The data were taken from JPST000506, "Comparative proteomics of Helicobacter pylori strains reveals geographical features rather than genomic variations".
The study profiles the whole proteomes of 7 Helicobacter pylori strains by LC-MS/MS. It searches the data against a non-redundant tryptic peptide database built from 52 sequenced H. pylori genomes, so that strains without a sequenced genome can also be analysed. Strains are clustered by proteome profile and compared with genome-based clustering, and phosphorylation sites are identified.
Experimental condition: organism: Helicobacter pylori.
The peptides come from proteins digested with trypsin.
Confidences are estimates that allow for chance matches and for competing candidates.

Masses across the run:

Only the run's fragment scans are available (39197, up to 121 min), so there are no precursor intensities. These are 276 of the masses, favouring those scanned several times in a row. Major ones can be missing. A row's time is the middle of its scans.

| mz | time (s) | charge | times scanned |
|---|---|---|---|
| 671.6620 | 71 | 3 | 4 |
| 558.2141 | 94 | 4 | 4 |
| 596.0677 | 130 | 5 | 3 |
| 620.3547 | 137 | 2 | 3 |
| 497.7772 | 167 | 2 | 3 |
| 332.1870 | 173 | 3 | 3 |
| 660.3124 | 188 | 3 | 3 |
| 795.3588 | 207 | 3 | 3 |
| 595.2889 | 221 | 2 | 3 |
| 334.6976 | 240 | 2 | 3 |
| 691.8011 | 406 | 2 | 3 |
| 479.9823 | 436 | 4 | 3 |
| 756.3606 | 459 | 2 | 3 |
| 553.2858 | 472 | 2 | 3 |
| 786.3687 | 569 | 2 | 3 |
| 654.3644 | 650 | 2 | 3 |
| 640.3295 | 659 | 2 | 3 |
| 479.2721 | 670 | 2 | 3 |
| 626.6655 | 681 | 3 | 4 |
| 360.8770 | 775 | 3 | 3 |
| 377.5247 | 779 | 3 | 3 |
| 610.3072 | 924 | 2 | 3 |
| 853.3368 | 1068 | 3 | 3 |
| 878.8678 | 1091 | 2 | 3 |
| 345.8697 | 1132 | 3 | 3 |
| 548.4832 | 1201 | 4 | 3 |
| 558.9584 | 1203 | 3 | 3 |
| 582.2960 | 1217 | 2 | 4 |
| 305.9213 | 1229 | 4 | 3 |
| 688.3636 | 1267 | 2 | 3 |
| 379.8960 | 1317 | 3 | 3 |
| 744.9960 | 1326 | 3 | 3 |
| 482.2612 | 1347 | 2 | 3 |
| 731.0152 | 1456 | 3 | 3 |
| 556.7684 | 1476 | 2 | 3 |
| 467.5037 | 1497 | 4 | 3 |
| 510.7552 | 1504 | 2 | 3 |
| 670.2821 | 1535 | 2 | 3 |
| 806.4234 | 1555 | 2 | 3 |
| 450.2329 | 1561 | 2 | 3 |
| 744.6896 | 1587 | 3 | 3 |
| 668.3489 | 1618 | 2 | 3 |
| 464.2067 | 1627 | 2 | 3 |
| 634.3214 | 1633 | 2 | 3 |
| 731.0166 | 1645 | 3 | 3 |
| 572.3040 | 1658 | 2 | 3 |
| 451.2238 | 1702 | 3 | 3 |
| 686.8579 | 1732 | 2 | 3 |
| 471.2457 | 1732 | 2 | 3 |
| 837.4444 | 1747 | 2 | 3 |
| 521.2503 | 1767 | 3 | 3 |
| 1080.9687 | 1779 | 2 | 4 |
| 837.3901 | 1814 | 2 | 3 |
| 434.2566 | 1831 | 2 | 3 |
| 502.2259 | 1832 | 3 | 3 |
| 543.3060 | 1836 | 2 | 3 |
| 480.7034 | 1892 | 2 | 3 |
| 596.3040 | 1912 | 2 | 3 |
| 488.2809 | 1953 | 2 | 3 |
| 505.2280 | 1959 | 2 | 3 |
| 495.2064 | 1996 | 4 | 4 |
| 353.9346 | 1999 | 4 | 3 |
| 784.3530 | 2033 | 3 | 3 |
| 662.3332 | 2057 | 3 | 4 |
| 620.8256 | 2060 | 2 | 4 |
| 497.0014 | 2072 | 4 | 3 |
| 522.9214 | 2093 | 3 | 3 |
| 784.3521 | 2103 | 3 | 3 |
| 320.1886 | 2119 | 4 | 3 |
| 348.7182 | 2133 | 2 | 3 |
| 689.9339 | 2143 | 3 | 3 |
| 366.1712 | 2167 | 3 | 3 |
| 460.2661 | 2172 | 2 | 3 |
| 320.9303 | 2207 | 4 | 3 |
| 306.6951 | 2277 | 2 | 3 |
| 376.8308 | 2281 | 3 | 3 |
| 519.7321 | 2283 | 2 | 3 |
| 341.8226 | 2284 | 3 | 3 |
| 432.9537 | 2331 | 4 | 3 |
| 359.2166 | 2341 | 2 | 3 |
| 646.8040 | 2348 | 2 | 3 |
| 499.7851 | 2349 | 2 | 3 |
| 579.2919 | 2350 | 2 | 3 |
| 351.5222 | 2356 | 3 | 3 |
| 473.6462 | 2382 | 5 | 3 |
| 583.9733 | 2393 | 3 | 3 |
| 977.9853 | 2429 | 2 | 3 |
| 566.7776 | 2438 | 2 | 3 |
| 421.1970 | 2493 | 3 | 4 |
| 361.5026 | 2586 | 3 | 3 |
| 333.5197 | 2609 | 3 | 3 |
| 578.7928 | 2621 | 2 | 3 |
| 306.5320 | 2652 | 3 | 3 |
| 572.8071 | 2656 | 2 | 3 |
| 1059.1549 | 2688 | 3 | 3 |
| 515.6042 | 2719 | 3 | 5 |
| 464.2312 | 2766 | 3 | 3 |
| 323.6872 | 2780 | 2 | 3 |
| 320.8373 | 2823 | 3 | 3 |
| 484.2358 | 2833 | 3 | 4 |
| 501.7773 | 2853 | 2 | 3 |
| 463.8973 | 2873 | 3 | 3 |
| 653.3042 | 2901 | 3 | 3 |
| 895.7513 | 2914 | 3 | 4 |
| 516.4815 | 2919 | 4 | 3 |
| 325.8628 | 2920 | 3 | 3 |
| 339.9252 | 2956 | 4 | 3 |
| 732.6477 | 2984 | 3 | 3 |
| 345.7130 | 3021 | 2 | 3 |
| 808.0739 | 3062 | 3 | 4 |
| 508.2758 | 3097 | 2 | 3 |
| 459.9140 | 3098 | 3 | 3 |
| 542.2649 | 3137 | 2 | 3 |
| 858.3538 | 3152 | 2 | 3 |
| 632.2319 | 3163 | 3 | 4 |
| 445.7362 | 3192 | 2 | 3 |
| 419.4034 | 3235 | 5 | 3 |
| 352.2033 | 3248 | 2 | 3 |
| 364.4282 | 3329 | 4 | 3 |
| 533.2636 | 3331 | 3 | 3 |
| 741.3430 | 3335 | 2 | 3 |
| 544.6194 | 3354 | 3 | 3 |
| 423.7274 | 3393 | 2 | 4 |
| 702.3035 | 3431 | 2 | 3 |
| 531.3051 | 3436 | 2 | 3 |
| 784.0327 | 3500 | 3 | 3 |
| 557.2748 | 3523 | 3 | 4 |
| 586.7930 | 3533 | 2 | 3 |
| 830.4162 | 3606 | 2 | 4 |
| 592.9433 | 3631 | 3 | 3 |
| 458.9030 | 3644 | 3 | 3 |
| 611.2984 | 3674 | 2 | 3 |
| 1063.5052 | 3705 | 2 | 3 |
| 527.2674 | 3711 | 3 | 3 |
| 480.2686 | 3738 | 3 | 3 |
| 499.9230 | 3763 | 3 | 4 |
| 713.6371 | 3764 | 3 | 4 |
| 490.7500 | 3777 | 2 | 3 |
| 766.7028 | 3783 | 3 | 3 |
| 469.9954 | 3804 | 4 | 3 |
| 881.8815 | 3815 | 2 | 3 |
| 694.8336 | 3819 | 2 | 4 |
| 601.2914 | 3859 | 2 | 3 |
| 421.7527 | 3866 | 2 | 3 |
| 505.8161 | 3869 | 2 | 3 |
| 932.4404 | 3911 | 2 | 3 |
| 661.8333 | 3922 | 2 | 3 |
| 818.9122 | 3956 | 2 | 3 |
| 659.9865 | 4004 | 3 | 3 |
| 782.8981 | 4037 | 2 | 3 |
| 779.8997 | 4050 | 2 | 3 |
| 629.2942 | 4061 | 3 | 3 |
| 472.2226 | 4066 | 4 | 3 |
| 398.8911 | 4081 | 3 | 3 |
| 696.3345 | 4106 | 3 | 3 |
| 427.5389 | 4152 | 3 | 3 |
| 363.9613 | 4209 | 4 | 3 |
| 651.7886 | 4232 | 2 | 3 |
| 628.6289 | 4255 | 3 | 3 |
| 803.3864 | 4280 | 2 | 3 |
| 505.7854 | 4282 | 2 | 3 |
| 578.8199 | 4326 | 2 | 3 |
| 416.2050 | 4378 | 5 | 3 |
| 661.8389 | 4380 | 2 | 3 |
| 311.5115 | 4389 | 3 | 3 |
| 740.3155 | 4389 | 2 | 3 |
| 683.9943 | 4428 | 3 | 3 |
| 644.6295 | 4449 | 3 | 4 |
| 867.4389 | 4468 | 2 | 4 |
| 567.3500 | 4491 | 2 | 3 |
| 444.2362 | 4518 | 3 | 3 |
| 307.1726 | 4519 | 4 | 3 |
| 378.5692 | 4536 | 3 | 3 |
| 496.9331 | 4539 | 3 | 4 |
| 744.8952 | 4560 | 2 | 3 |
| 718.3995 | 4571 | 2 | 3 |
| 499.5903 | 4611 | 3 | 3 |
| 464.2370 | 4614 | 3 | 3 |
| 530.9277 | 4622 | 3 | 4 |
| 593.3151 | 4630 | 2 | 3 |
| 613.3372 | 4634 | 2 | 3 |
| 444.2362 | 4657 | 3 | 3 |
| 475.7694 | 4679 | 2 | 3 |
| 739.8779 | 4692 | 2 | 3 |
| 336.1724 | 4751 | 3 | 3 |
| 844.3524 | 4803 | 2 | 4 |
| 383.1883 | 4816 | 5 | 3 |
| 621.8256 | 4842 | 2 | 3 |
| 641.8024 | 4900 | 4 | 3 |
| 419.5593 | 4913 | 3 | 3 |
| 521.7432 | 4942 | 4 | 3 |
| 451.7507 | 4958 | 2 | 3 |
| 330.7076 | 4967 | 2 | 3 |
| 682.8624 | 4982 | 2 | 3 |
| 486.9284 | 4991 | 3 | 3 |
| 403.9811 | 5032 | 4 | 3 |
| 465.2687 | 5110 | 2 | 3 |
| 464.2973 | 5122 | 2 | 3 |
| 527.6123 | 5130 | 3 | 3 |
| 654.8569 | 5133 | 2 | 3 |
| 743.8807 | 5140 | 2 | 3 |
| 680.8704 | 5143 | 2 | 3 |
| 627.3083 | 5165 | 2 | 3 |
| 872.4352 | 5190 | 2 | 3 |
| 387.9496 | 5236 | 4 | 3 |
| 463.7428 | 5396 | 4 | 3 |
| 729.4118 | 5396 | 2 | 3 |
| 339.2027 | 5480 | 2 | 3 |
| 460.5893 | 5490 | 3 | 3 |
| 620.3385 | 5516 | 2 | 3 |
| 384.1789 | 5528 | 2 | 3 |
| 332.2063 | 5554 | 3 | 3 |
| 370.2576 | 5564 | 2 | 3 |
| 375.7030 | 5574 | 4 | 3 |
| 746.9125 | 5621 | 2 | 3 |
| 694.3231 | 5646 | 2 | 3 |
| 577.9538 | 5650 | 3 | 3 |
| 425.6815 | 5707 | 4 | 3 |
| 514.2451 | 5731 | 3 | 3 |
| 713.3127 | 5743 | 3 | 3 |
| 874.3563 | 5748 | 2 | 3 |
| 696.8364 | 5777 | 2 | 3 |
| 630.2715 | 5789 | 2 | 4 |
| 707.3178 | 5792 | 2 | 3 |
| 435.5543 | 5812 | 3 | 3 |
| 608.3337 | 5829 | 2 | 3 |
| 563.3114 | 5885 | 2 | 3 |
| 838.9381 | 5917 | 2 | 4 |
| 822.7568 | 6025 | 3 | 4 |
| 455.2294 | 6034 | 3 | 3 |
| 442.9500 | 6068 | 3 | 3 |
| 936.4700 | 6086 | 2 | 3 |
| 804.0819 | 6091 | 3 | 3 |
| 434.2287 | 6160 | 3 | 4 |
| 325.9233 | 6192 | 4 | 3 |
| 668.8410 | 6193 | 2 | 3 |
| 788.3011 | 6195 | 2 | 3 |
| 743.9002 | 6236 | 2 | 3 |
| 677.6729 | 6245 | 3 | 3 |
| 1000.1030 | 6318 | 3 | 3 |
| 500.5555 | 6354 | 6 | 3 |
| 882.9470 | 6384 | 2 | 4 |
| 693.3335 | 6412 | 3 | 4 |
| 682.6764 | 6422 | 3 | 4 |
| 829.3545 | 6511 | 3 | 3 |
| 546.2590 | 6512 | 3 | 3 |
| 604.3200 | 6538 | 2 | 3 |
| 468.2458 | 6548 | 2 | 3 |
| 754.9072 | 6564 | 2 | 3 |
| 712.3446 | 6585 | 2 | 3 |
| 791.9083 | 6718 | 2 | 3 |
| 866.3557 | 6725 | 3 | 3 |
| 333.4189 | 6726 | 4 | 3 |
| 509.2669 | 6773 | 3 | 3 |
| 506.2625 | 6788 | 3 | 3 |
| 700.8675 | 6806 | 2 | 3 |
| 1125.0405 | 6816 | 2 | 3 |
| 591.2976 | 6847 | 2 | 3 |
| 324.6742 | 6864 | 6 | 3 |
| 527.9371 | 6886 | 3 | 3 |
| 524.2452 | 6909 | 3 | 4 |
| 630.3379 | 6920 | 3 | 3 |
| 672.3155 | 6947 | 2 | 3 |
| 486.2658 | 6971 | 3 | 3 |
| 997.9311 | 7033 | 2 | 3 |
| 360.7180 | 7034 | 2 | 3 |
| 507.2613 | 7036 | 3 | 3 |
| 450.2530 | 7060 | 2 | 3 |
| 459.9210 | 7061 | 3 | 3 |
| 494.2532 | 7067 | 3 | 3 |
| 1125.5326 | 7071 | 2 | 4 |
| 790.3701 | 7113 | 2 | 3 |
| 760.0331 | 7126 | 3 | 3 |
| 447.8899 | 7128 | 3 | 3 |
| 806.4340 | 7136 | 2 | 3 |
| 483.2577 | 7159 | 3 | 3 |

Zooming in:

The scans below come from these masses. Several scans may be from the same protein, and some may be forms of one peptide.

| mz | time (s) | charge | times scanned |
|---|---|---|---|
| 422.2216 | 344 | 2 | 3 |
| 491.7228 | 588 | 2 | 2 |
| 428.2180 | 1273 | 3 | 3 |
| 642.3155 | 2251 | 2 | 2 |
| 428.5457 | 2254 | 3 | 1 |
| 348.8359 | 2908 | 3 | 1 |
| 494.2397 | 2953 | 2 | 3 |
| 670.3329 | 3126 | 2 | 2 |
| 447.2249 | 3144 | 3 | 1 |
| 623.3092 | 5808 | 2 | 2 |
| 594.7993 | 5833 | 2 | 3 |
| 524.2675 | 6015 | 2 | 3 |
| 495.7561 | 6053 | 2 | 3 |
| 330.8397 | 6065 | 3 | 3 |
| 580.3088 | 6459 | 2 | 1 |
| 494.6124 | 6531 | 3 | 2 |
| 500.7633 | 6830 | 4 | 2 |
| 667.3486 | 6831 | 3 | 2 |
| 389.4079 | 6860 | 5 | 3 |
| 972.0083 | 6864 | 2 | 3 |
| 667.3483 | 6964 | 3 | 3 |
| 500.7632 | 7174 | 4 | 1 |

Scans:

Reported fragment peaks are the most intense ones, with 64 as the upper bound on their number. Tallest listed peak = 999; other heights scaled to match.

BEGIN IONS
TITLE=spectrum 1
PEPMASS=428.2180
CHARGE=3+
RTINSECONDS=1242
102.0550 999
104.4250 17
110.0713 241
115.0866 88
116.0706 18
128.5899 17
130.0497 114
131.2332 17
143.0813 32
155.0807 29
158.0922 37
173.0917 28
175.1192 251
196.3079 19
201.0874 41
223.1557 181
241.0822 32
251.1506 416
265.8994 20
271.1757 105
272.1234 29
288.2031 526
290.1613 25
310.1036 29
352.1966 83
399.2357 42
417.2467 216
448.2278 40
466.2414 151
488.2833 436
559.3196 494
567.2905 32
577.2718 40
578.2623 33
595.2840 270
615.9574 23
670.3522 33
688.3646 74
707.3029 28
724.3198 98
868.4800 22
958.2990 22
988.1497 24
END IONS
First choice: HLTNEEAAEIR (high)
Ion assignments: 102.0550 imm E, 110.0713 imm H, 115.0866 internal AA-CO, 143.0813 internal AA, 158.0922 y1-NH3, 173.0917 internal EA-CO, 175.1192 y1, 201.0874 internal EA, 223.1557 a2, 251.1506 b2, 271.1757 y2-NH3, 272.1234 internal EAA, 288.2031 y2, 352.1966 b3, 399.2357 y3-H2O, 417.2467 y3, 448.2278 b4-H2O, 466.2414 b4, 488.2833 y4, 559.3196 y5, 567.2905 a5, 577.2718 b5-H2O, 578.2623 b5-NH3, 595.2840 b5, 670.3522 y6-H2O, 688.3646 y6, 707.3029 b6-NH3, 724.3198 b6

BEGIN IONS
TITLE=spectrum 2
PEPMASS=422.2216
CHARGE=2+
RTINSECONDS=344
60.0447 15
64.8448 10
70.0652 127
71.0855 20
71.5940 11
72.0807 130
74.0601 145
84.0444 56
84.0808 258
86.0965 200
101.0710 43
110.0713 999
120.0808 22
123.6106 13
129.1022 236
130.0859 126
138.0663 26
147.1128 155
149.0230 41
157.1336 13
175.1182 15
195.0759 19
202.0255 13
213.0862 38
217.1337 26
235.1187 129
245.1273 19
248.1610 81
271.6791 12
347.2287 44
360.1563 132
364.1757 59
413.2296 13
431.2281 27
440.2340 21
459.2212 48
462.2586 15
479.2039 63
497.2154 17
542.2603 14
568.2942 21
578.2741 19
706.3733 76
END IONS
First choice: HPFDVTK (high)
Ion assignments: 70.0652 imm P, 72.0807 imm V, 74.0601 imm T, 84.0808 imm K-NH3, 110.0713 imm H, 120.0808 imm F, 129.1022 y1-H2O, 130.0859 y1-NH3, 147.1128 y1, 217.1337 internal PF-CO, 235.1187 b2, 245.1273 internal PF, 248.1610 y2, 347.2287 y3, 360.1563 internal PFD, 364.1757 b3-H2O, 459.2212 internal PFDV, 462.2586 y4, 479.2039 b4-H2O, 497.2154 b4, 578.2741 b5-H2O, 706.3733 y6

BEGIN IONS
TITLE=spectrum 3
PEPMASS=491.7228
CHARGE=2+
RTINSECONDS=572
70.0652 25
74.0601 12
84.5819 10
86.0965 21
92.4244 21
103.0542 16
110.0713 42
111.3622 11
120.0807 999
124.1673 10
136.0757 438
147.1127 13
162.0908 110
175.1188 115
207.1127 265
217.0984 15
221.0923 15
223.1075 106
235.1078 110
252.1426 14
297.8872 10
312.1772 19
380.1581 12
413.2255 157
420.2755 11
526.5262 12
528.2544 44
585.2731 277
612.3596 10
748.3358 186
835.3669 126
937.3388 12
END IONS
First choice: FSYGDTHR (high)
Ion assignments: 74.0601 imm T, 110.0713 imm H, 120.0807 imm F, 136.0757 imm Y, 175.1188 y1, 207.1127 a2, 217.0984 b2-H2O, 221.0923 internal YG, 235.1078 b2, 312.1772 y2, 380.1581 b3-H2O, 413.2255 y3, 528.2544 y4, 585.2731 y5, 748.3358 y6, 835.3669 y7

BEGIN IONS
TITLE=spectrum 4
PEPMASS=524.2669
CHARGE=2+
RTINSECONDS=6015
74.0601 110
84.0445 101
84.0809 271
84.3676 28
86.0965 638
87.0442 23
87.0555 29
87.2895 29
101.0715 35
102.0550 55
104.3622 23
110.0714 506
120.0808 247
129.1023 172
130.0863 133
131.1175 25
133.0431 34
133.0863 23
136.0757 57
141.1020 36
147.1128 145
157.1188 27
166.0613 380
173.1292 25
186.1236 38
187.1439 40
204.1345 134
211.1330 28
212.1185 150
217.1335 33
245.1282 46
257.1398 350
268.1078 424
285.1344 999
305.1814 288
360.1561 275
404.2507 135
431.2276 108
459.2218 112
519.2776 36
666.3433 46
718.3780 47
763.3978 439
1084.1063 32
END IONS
First choice: not identified

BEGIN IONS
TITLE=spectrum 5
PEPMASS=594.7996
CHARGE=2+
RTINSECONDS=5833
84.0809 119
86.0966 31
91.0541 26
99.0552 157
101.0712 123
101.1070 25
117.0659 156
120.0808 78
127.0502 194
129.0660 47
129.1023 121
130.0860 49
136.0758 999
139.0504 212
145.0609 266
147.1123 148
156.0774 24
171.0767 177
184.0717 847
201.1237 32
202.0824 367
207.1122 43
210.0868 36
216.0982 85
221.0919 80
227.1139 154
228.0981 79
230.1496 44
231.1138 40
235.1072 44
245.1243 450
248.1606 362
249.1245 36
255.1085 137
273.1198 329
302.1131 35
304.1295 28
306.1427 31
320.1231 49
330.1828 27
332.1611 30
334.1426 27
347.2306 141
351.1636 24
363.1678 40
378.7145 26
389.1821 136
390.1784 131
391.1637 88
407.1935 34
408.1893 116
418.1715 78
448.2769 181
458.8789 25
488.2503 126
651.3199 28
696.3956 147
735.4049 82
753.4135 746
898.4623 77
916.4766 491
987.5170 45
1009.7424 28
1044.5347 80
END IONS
First choice: GSGAYGTFTVTK (high)
Ion assignments: 84.0809 imm K-NH3, 101.0712 internal GA-CO, 101.1070 imm K, 117.0659 a2, 120.0808 imm F, 127.0502 b2-H2O, 129.0660 internal GA, 129.1023 y1-H2O, 130.0860 y1-NH3, 136.0758 imm Y, 145.0609 b2, 147.1123 y1, 184.0717 b3-H2O, 201.1237 internal TV, 202.0824 b3, 207.1122 internal AY-CO, 216.0982 internal SGA, 221.0919 internal YG, 230.1496 y2-H2O, 231.1138 internal TF-H2O, 235.1072 internal AY, 245.1243 a4, 248.1606 y2, 249.1245 internal TF, 255.1085 b4-H2O, 273.1198 b4, 306.1427 internal GTF, 347.2306 y3, 407.1935 internal GTFT, 418.1715 b5-H2O, 448.2769 y4, 696.3956 y6, 735.4049 y7-H2O, 753.4135 y7, 898.4623 y8-H2O, 916.4766 y8, 987.5170 y9, 1044.5347 y10

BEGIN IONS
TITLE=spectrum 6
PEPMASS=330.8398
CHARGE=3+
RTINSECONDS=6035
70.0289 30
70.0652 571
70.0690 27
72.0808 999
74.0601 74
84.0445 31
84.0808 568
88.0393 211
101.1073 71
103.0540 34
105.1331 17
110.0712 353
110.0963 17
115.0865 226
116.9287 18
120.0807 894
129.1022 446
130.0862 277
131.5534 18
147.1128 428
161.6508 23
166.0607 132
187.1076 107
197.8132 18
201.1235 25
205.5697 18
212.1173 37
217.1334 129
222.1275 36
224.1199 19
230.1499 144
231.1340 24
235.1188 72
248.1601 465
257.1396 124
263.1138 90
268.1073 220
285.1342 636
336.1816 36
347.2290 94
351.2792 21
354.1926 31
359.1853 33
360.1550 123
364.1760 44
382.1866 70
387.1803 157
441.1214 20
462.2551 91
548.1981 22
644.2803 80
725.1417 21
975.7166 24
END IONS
Compared with scan 2, the neutral mass is about 147.07 Da heavier. The peaks in common include scan 2's y1, y2, y3 and y4. Moved by the same mass: that scan's b2 to 382.1866 (b3 here), b4 to 644.2803 (b5 here).
First choice: FHPFDVTK (high)
Ion assignments: 70.0652 imm P, 72.0808 imm V, 74.0601 y1++, 84.0808 imm K-NH3, 88.0393 imm D, 101.1073 imm K, 110.0712 imm H, 120.0807 imm F, 129.1022 y1-H2O, 130.0862 y1-NH3, 147.1128 y1, 201.1235 internal VT, 230.1499 y2-H2O, 231.1340 y2-NH3, 235.1188 internal HP, 248.1601 y2, 257.1396 a2, 285.1342 b2, 347.2290 y3, 354.1926 a3, 360.1550 internal PFD, 364.1760 b3-H2O, 382.1866 b3, 462.2551 y4, 644.2803 b5

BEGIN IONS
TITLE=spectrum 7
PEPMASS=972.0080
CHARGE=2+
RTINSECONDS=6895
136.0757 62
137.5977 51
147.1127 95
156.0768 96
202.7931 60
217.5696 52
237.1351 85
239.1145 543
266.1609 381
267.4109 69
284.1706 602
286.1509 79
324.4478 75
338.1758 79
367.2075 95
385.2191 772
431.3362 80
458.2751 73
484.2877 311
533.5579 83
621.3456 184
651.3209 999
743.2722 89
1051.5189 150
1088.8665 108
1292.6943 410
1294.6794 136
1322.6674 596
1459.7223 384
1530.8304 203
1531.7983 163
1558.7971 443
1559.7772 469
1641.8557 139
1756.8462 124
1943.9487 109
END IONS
First choice: ERLHDTIGESLAHVTHK (high)
Ion assignments: 147.1127 y1, 237.1351 internal HV, 239.1145 internal TH, 266.1609 y2-H2O, 284.1706 y2, 286.1509 b2, 367.2075 y3-H2O, 385.2191 y3, 484.2877 y4, 621.3456 y5, 651.3209 b5, 1051.5189 b9, 1292.6943 y12, 1294.6794 a12, 1322.6674 b12, 1459.7223 b13, 1558.7971 b14

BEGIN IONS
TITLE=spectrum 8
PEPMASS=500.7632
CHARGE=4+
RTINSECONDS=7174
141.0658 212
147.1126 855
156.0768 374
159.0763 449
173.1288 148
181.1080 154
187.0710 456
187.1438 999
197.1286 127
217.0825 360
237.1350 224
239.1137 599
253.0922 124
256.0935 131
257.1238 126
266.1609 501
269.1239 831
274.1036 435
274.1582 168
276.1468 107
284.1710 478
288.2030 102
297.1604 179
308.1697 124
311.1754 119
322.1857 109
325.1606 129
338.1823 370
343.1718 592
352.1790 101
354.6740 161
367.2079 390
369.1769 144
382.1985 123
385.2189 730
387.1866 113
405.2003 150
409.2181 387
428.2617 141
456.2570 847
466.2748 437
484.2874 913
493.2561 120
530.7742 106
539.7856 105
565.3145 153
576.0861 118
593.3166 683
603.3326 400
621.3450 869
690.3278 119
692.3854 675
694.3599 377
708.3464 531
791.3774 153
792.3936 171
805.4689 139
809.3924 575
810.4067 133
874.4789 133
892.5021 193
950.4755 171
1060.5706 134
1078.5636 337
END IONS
Compared with scan 7, this peptide measures about 57.02 Da heavier. The peaks in common include scan 7's y1, y2, y3, y4 and y5. Moved by the same mass: that scan's b2 to 343.1718, b5 to 708.3464.
First choice: [+57.0215]-ERLHDTIGESLAHVTHK (fairly high)
Ion assignments: 147.1126 y1, 159.0763 a1, 187.0710 b1, 217.0825 internal DT, 237.1350 internal HV, 239.1137 internal TH, 253.0922 internal HD, 256.0935 internal GES-H2O, 266.1609 y2-H2O, 274.1036 internal GES, 284.1710 y2, 297.1604 b4++, 308.1697 internal AHV, 311.1754 y5++, 322.1857 internal LAH, 325.1606 b2-H2O, 338.1823 y6-NH3++, 343.1718 b2, 354.6740 b5++, 367.2079 y3-H2O, 385.2189 y3, 387.1866 internal DTIG, 405.2003 b6++, 409.2181 internal SLAH, 428.2617 a3, 456.2570 b3, 466.2748 y4-H2O, 484.2874 y4, 530.7742 y10-H2O++, 539.7856 y10++, 593.3166 b4, 603.3326 y5-H2O, 621.3450 y5, 690.3278 b5-H2O, 692.3854 y6, 708.3464 b5, 791.3774 b6-H2O, 805.4689 y7, 809.3924 b6, 874.4789 y8-H2O, 892.5021 y8, 1078.5636 y10

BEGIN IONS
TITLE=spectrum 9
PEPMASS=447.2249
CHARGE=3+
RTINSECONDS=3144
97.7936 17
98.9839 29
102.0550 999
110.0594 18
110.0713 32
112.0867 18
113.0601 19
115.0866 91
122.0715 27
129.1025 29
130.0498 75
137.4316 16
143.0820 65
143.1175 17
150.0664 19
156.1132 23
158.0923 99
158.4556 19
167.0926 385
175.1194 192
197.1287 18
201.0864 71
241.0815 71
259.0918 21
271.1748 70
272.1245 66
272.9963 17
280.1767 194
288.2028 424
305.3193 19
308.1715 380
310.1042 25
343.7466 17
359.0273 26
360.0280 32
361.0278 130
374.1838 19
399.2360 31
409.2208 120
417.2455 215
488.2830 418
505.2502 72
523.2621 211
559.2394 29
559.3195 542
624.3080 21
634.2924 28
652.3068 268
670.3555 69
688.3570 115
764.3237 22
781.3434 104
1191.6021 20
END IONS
First choice: [+57.0215]-HLTNEEAAEIR (low) or H[+57.0215]LTNEEAAEIR (very low)
Ion assignments for the leading candidate: 102.0550 imm E, 110.0713 imm H, 112.0867 imm R-NH3, 115.0866 internal AA-CO, 143.0820 internal AA, 158.0923 y1-NH3, 167.0926 a1, 175.1194 y1, 201.0864 internal EA, 241.0815 internal EE-H2O, 259.0918 internal EE, 271.1748 y2-NH3, 272.1245 internal EAA, 280.1767 a2, 288.2028 y2, 308.1715 b2, 399.2360 y3-H2O, 409.2208 b3, 417.2455 y3, 488.2830 y4, 505.2502 b4-H2O, 523.2621 b4, 559.3195 y5, 624.3080 a5, 634.2924 b5-H2O, 652.3068 b5, 670.3555 y6-H2O, 688.3570 y6, 764.3237 b6-NH3, 781.3434 b6

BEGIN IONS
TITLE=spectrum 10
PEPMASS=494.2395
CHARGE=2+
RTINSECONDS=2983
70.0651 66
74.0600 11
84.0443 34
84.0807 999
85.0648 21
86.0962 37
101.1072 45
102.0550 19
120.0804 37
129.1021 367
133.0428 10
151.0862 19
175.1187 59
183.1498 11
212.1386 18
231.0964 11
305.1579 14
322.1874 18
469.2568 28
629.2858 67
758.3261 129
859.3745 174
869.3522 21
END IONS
First choice: KTEC[+57.0215]FFR (high)
Ion assignments: 74.0600 imm T, 84.0443 imm E-H2O, 84.0807 imm K-NH3, 101.1072 a1, 102.0550 imm E, 120.0804 imm F, 133.0428 imm C(cam), 175.1187 y1, 212.1386 b2-H2O, 305.1579 y2-NH3, 322.1874 y2, 469.2568 y3, 629.2858 y4, 758.3261 y5, 859.3745 y6

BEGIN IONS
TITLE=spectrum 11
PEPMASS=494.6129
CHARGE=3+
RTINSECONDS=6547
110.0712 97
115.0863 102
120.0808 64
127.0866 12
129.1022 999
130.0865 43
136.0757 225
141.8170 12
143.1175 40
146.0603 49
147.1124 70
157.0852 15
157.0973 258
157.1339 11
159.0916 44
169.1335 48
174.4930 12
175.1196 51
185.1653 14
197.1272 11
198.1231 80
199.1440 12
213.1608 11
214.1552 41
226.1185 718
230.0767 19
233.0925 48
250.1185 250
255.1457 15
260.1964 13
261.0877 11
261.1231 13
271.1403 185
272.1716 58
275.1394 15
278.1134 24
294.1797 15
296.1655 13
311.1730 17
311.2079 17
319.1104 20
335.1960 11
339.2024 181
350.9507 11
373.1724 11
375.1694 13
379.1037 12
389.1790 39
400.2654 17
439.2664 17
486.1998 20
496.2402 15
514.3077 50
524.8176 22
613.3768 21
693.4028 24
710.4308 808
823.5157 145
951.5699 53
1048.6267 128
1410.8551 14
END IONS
First choice: GVNYPQIPVNKPR (high)
Ion assignments: 129.1022 a2, 136.0757 imm Y, 157.0973 b2, 169.1335 internal PV-CO, 175.1196 y1, 197.1272 internal PV, 198.1231 internal PQ-CO, 226.1185 internal PQ, 250.1185 internal NY-CO, 255.1457 y2-NH3, 261.1231 internal YP, 271.1403 b3, 272.1716 y2, 278.1134 internal NY, 311.1730 internal PVN, 339.2024 internal PQI, 375.1694 internal NYP, 389.1790 internal YPQ, 400.2654 y3, 439.2664 internal PVNK, 514.3077 y4, 524.8176 y9++, 613.3768 y5, 693.4028 y6-NH3, 710.4308 y6, 823.5157 y7, 951.5699 y8, 1048.6267 y9

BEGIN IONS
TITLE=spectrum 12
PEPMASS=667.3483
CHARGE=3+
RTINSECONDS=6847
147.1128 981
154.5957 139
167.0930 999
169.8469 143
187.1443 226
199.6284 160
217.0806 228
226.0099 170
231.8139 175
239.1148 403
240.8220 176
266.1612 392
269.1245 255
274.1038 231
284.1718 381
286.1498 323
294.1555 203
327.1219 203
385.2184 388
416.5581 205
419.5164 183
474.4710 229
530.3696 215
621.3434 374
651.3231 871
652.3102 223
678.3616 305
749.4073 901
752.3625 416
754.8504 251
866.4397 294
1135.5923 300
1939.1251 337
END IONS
Same neutral mass as scan 8, in a different charge state, but 5 min earlier. A modification may sit on another residue here, which would move the fragments between the two sites. The peaks in common include that scan's y1, y2 and y3.
First choice: ERLHDTIGESLAH[+57.0215]VTHK (medium)
Ion assignments: 147.1128 y1, 217.0806 internal DT, 239.1148 internal TH, 266.1612 y2-H2O, 269.1245 b2-NH3, 274.1038 internal GES, 284.1718 y2, 286.1498 b2, 294.1555 internal H[+57.0215]V, 385.2184 y3, 651.3231 b5, 678.3616 y5, 749.4073 y6, 752.3625 b6, 1135.5923 y10

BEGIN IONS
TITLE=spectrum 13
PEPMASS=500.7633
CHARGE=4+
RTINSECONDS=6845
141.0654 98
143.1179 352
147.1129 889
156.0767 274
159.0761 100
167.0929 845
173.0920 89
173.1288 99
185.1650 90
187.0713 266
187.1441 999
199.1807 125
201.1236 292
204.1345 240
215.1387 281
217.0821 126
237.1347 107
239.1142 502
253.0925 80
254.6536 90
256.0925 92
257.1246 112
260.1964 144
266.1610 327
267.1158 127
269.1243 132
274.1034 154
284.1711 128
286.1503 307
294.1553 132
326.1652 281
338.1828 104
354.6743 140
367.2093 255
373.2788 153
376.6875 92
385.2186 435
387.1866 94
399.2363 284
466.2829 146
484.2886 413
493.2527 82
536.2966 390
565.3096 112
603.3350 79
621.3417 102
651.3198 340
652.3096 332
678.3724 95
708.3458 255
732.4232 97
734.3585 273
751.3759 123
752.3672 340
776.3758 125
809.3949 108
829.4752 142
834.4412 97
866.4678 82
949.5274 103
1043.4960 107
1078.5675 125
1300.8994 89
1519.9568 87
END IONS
The same precursor as scan 8, but 5 min earlier. A modification may sit on another residue here, which would move the fragments between the two sites. The peaks in common include scan 8's y1, y2, y3 and y4.
First choice: ERLHDTIGESLAH[+57.0215]VTHK (low) or ERLHDTIGE[+57.0215]SLAHVTHK (very low)
Ion assignments for the leading candidate: 147.1129 y1, 256.0925 internal GES-H2O, 266.1610 y2-H2O, 269.1243 b2-NH3, 274.1034 internal GES, 284.1711 y2, 286.1503 b2, 326.1652 b5++, 338.1828 internal VTH, 367.2093 y3-H2O, 376.6875 b6++, 385.2186 y3, 387.1866 internal DTIG, 399.2363 b3, 466.2829 y4-H2O, 484.2886 y4, 536.2966 b4, 651.3198 b5, 678.3724 y5, 734.3585 b6-H2O, 752.3672 b6, 949.5274 y8, 1078.5675 y9

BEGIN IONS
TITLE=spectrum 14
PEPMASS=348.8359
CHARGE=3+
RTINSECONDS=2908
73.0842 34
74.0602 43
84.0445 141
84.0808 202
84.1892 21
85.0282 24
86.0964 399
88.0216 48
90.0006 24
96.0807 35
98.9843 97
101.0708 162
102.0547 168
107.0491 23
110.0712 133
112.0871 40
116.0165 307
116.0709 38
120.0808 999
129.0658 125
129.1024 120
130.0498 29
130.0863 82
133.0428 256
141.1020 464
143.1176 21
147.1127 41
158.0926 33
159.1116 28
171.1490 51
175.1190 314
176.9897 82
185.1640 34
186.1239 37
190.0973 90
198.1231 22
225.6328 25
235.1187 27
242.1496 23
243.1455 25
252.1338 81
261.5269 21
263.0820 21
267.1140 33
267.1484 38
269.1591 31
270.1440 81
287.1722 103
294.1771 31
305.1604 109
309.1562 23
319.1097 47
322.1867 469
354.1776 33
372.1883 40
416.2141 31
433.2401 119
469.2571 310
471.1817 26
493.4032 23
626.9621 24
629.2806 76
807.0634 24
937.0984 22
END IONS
Against scan 10, the neutral mass is about 57.02 Da heavier. The peaks in common include scan 10's y1, y2, y3 and y4.
First choice: [+57.0215]-KTEC[+57.0215]FFR (low) or K[+57.0215]TEC[+57.0215]FFR (very low)
Ion assignments for the leading candidate: 74.0602 imm T, 84.0445 imm E-H2O, 84.0808 imm K-NH3, 102.0547 imm E, 112.0871 imm R-NH3, 120.0808 imm F, 133.0428 imm C(cam), 158.0926 y1-NH3, 175.1190 y1, 186.1239 b1, 269.1591 b2-H2O, 270.1440 b2-NH3, 287.1722 b2, 305.1604 y2-NH3, 322.1867 y2, 416.2141 b3, 469.2571 y3, 629.2806 y4

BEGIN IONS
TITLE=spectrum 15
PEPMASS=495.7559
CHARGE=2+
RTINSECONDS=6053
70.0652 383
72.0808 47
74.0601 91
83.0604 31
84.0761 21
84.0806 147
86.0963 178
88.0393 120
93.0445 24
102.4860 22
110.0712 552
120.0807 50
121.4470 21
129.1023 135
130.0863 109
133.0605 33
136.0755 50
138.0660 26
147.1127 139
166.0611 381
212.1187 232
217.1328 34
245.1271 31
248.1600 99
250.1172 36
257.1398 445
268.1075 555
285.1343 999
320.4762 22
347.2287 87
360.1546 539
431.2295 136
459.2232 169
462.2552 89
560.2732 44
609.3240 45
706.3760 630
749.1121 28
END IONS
Same neutral mass as scan 6, in a different charge state and at about the same time. Shared peaks include scan 6's b2, y1, y2, y3 and y4.
First choice: FHPFDVTK (high)
Ion assignments: 70.0652 imm P, 72.0808 imm V, 74.0601 imm T, 84.0806 imm K-NH3, 88.0393 imm D, 110.0712 imm H, 120.0807 imm F, 129.1023 y1-H2O, 130.0863 y1-NH3, 147.1127 y1, 217.1328 internal PF-CO, 245.1271 internal PF, 248.1600 y2, 257.1398 a2, 285.1343 b2, 347.2287 y3, 360.1546 internal PFD, 459.2232 internal PFDV, 462.2552 y4, 560.2732 internal PFDVT, 609.3240 y5, 706.3760 y6

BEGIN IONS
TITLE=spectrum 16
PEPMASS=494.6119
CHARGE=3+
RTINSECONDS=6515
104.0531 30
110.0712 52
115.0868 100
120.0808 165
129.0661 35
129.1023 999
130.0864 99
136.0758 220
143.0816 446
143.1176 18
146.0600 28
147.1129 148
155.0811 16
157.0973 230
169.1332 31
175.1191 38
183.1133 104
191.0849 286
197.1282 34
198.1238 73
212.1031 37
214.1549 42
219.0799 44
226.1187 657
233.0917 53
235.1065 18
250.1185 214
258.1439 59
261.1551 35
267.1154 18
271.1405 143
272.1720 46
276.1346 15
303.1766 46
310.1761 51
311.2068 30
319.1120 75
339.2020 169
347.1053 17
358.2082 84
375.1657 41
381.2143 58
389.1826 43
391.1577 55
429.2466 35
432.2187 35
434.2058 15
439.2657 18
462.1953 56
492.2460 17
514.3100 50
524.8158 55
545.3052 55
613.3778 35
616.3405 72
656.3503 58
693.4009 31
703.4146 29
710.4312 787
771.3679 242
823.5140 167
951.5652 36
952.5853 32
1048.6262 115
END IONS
Same precursor as scan 11. Recurring here: that scan's y2, y4, y5, y6, y7, y8, y9 and y9++.
First choice: GVNYPQIPVNKPR (high)
Ion assignments: 129.1023 a2, 136.0758 imm Y, 157.0973 b2, 169.1332 internal PV-CO, 175.1191 y1, 197.1282 internal PV, 198.1238 internal PQ-CO, 226.1187 internal PQ, 271.1405 b3, 272.1720 y2, 339.2020 internal PQI, 375.1657 internal NYP, 389.1826 internal YPQ, 434.2058 b4, 439.2657 internal PVNK, 514.3100 y4, 524.8158 y9++, 613.3778 y5, 693.4009 y6-NH3, 710.4312 y6, 823.5140 y7, 951.5652 y8, 1048.6262 y9

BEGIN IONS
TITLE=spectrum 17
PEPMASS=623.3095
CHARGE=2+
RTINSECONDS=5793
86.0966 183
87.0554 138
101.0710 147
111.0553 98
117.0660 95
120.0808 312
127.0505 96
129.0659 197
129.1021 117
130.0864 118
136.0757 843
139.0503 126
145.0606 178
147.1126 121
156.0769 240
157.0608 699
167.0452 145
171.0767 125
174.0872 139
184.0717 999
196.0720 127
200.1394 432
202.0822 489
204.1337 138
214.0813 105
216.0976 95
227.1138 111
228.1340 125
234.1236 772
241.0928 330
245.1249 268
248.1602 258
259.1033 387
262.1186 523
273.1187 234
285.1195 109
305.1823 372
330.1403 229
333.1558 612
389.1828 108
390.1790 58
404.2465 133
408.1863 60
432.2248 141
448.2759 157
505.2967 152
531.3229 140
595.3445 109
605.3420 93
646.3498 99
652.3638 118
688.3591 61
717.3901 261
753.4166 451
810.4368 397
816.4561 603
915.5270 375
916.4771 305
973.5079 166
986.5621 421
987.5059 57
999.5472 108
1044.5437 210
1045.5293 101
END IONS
Relative to scan 5, the neutral mass is about 57.02 Da heavier. Shared peaks include scan 5's y1, y2, y4, y7, y8, y9 and y10. Shifted by that mass: scan 5's b2 to 202.0822, b3 to 259.1033, b4 to 330.1403.
First choice: [+57.0215]-GSGAYGTFTVTK (medium)
Ion assignments: 87.0554 a1, 120.0808 imm F, 129.1021 y1-H2O, 130.0864 y1-NH3, 136.0757 imm Y, 147.1126 y1, 174.0872 a2, 184.0717 b2-H2O, 202.0822 b2, 216.0976 internal SGA, 241.0928 b3-H2O, 248.1602 y2, 259.1033 b3, 330.1403 b4, 448.2759 y4, 595.3445 y5, 753.4166 y7, 916.4771 y8, 987.5059 y9, 1044.5437 y10

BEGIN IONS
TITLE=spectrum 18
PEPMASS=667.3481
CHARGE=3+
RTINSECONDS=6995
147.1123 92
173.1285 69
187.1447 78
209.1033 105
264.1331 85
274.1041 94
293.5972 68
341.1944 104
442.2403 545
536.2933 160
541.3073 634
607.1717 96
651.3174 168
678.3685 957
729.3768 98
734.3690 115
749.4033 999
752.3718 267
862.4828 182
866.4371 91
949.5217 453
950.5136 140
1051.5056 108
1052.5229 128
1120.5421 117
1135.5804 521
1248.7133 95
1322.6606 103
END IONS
Against scan 7, this peptide measures about 57.02 Da heavier. Recurring here: scan 7's b5, b9, b12 and y1. Moved by the same mass: scan 7's y2 to 341.1944, y3 to 442.2403, y4 to 541.3073, y5 to 678.3685.
First choice: ERLHDTIGESLAHVTH[+57.0215]K (fairly high)
Ion assignments: 147.1123 y1, 209.1033 internal AH, 274.1041 internal GES, 341.1944 y2, 442.2403 y3, 536.2933 b4, 541.3073 y4, 651.3174 b5, 678.3685 y5, 734.3690 b6-H2O, 749.4033 y6, 752.3718 b6, 862.4828 y7, 949.5217 y8, 1051.5056 b9, 1120.5421 b10-H2O, 1135.5804 y10, 1322.6606 b12

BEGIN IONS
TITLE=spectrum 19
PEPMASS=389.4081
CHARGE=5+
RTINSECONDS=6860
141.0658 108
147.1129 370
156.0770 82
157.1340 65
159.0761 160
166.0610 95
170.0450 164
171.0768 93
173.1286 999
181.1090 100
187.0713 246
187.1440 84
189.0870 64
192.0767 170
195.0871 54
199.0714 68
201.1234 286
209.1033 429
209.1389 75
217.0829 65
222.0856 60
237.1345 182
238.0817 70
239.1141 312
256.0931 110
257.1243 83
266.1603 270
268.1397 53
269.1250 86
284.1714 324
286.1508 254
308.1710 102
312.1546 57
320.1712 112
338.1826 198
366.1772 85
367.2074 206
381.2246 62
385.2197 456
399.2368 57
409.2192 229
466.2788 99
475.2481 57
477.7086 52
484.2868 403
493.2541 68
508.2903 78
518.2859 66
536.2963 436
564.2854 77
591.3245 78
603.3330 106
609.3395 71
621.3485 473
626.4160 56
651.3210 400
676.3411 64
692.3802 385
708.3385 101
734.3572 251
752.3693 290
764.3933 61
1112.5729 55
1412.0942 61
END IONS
The same neutral mass as scan 7, at another charge. The peaks in common include that scan's b2, b5, y1, y2, y3, y4 and y5.
First choice: ERLHDTIGESLAHVTHK (high)
Ion assignments: 147.1129 y1, 159.0761 internal GE-CO, 173.1286 internal SL-CO, 181.1090 internal AH-CO, 187.0713 internal GE, 189.0870 internal DT-CO, 199.0714 internal DT-H2O, 201.1234 internal SL, 209.1033 internal AH, 209.1389 internal HV-CO, 217.0829 internal DT, 237.1345 internal HV, 239.1141 internal TH, 266.1603 y2-H2O, 268.1397 b2-H2O, 269.1250 b2-NH3, 284.1714 y2, 286.1508 b2, 308.1710 internal AHV, 338.1826 y6-NH3++, 366.1772 internal LHD, 367.2074 y3-H2O, 381.2246 b3-H2O, 385.2197 y3, 399.2368 b3, 409.2192 internal SLAH, 466.2788 y4-H2O, 484.2868 y4, 518.2859 b4-H2O, 536.2963 b4, 603.3330 y5-H2O, 621.3485 y5, 651.3210 b5, 692.3802 y6, 734.3572 b6-H2O, 752.3693 b6

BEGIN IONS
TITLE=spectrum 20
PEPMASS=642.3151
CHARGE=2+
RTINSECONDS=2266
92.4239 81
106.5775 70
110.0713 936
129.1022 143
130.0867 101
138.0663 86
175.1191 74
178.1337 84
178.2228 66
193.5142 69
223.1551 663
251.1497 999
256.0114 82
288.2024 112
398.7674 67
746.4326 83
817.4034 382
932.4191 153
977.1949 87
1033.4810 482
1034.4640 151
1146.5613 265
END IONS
Compared with scan 1, the neutral mass is about 0.98 Da heavier. Shared peaks include scan 1's b2, y1 and y2.
First choice: HLTN[+0.9840]EEAAEIR (high)
Ion assignments: 110.0713 imm H, 175.1191 y1, 223.1551 a2, 251.1497 b2, 288.2024 y2, 817.4034 y7, 1033.4810 y9, 1146.5613 y10

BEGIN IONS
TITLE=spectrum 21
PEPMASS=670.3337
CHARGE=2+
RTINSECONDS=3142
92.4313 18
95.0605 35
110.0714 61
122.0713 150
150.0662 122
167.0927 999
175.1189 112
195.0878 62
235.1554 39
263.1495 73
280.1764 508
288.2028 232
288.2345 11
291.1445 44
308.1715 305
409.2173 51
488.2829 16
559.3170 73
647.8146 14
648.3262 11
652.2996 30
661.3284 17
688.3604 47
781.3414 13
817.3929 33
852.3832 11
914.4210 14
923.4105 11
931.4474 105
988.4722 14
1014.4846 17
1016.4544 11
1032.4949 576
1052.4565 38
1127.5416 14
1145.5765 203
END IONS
Compared with scan 1, the neutral mass is about 57.02 Da heavier. Shared peaks include that scan's y1, y2, y4, y5 and y6. Moved by the same mass: that scan's b2 to 308.1715, b3 to 409.2173, b5 to 652.2996, b6 to 781.3414.
First choice: H[+57.0215]LTNEEAAEIR (medium) or [+57.0215]-HLTNEEAAEIR (very low)
Ion assignments for the leading candidate: 110.0714 imm H, 167.0927 a1, 175.1189 y1, 280.1764 a2, 288.2028 y2, 308.1715 b2, 409.2173 b3, 488.2829 y4, 559.3170 y5, 652.2996 b5, 661.3284 precursor-H2O++, 688.3604 y6, 781.3414 b6, 817.3929 y7, 852.3832 b7, 914.4210 y8-NH3, 923.4105 b8, 931.4474 y8, 1014.4846 y9-H2O, 1032.4949 y9, 1052.4565 b9, 1145.5765 y10

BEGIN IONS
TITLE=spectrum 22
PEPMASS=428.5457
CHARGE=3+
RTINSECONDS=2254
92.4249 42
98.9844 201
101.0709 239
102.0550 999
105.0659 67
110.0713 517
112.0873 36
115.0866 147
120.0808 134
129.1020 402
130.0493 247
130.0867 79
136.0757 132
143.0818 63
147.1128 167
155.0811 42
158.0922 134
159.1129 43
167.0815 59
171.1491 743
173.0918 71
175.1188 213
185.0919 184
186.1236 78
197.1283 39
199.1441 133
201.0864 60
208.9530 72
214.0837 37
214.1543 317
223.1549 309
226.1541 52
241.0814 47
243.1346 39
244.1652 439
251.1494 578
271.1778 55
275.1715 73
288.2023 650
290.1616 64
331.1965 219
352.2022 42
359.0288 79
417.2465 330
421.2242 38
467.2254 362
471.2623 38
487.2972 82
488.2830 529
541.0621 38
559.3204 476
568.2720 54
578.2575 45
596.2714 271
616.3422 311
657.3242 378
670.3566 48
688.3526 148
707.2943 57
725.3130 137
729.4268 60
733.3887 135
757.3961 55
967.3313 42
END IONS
The same neutral mass as scan 20, at another charge and at about the same time. The peaks in common include that scan's b2, y1 and y2.
First choice: HLTN[+0.9840]EEAAEIR (high)
Ion assignments: 102.0550 imm E, 110.0713 imm H, 112.0873 imm R-NH3, 115.0866 internal AA-CO, 143.0818 internal AA, 158.0922 y1-NH3, 173.0918 internal EA-CO, 175.1188 y1, 201.0864 internal EA, 223.1549 a2, 243.1346 internal EI, 251.1494 b2, 271.1778 y2-NH3, 288.2023 y2, 352.2022 b3, 417.2465 y3, 467.2254 b4, 471.2623 y4-NH3, 488.2830 y4, 559.3204 y5, 568.2720 a5, 578.2575 b5-H2O, 596.2714 b5, 670.3566 y6-H2O, 688.3526 y6, 707.2943 b6-H2O, 725.3130 b6

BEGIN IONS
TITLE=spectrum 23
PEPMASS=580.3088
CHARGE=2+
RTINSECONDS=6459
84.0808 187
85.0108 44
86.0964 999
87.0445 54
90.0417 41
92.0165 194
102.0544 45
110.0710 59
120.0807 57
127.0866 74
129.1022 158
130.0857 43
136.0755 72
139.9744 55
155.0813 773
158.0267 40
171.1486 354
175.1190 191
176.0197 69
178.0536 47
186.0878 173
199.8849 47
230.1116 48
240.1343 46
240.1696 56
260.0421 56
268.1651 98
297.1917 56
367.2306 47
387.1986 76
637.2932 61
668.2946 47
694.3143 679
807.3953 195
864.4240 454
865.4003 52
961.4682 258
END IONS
First choice: VVPGIGYSPDR (high)
Ion assignments: 86.0964 imm L/I, 127.0866 internal PG-CO, 136.0755 imm Y, 155.0813 internal PG, 171.1486 a2, 175.1190 y1, 268.1651 internal PGI, 367.2306 internal VPGI, 387.1986 y3, 637.2932 y5, 694.3143 y6, 807.3953 y7, 864.4240 y8, 961.4682 y9

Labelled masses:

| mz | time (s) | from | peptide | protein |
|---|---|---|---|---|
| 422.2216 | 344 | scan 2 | HPFDVTK | katA |
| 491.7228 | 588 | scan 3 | FSYGDTHR | katA |
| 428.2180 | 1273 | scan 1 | HLTNEEAAEIR | a variant or close relative of katA |
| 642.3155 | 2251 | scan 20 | HLTN[+0.9840]EEAAEIR | a variant or close relative of katA |
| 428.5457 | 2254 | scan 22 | HLTN[+0.9840]EEAAEIR | a variant or close relative of katA |
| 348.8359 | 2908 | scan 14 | [+57.0215]-KTEC[+57.0215]FFR (uncertain) | katA, if the peptide is right |
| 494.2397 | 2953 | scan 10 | KTEC[+57.0215]FFR | katA |
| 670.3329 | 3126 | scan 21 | H[+57.0215]LTNEEAAEIR (site uncertain) | a variant or close relative of katA |
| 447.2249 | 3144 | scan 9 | [+57.0215]-HLTNEEAAEIR (only a guess) | a variant or close relative of katA, if the peptide is right |
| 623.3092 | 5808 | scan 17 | [+57.0215]-GSGAYGTFTVTK (uncertain) | katA, if the peptide is right |
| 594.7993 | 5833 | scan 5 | GSGAYGTFTVTK | katA |
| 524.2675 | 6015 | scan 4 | unassigned | - |
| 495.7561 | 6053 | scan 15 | FHPFDVTK | katA |
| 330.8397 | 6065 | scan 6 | FHPFDVTK | katA |
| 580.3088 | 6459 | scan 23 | VVPGIGYSPDR | katA |
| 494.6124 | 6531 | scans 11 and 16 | GVNYPQIPVNKPR | katA |
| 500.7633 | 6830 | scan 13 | ERLHDTIGESLAH[+57.0215]VTHK (uncertain) | katA, if the peptide is right |
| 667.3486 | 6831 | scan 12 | ERLHDTIGESLAH[+57.0215]VTHK (uncertain) | katA, if the peptide is right |
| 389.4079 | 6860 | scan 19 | ERLHDTIGESLAHVTHK | katA |
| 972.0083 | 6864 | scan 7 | ERLHDTIGESLAHVTHK | katA |
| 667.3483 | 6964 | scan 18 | ERLHDTIGESLAHVTH[+57.0215]K | katA |
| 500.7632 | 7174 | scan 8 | [+57.0215]-ERLHDTIGESLAHVTHK | katA |

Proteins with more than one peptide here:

- Scans 1, 2, 3, 5, 6, 7, 8, 10, 11, 15, 16, 18, 19, 20, 21, 22 and 23: 9 peptides of Catalase (katA, P77872) or of its close relatives. Scans 9, 12, 13, 14 and 17 may belong here too.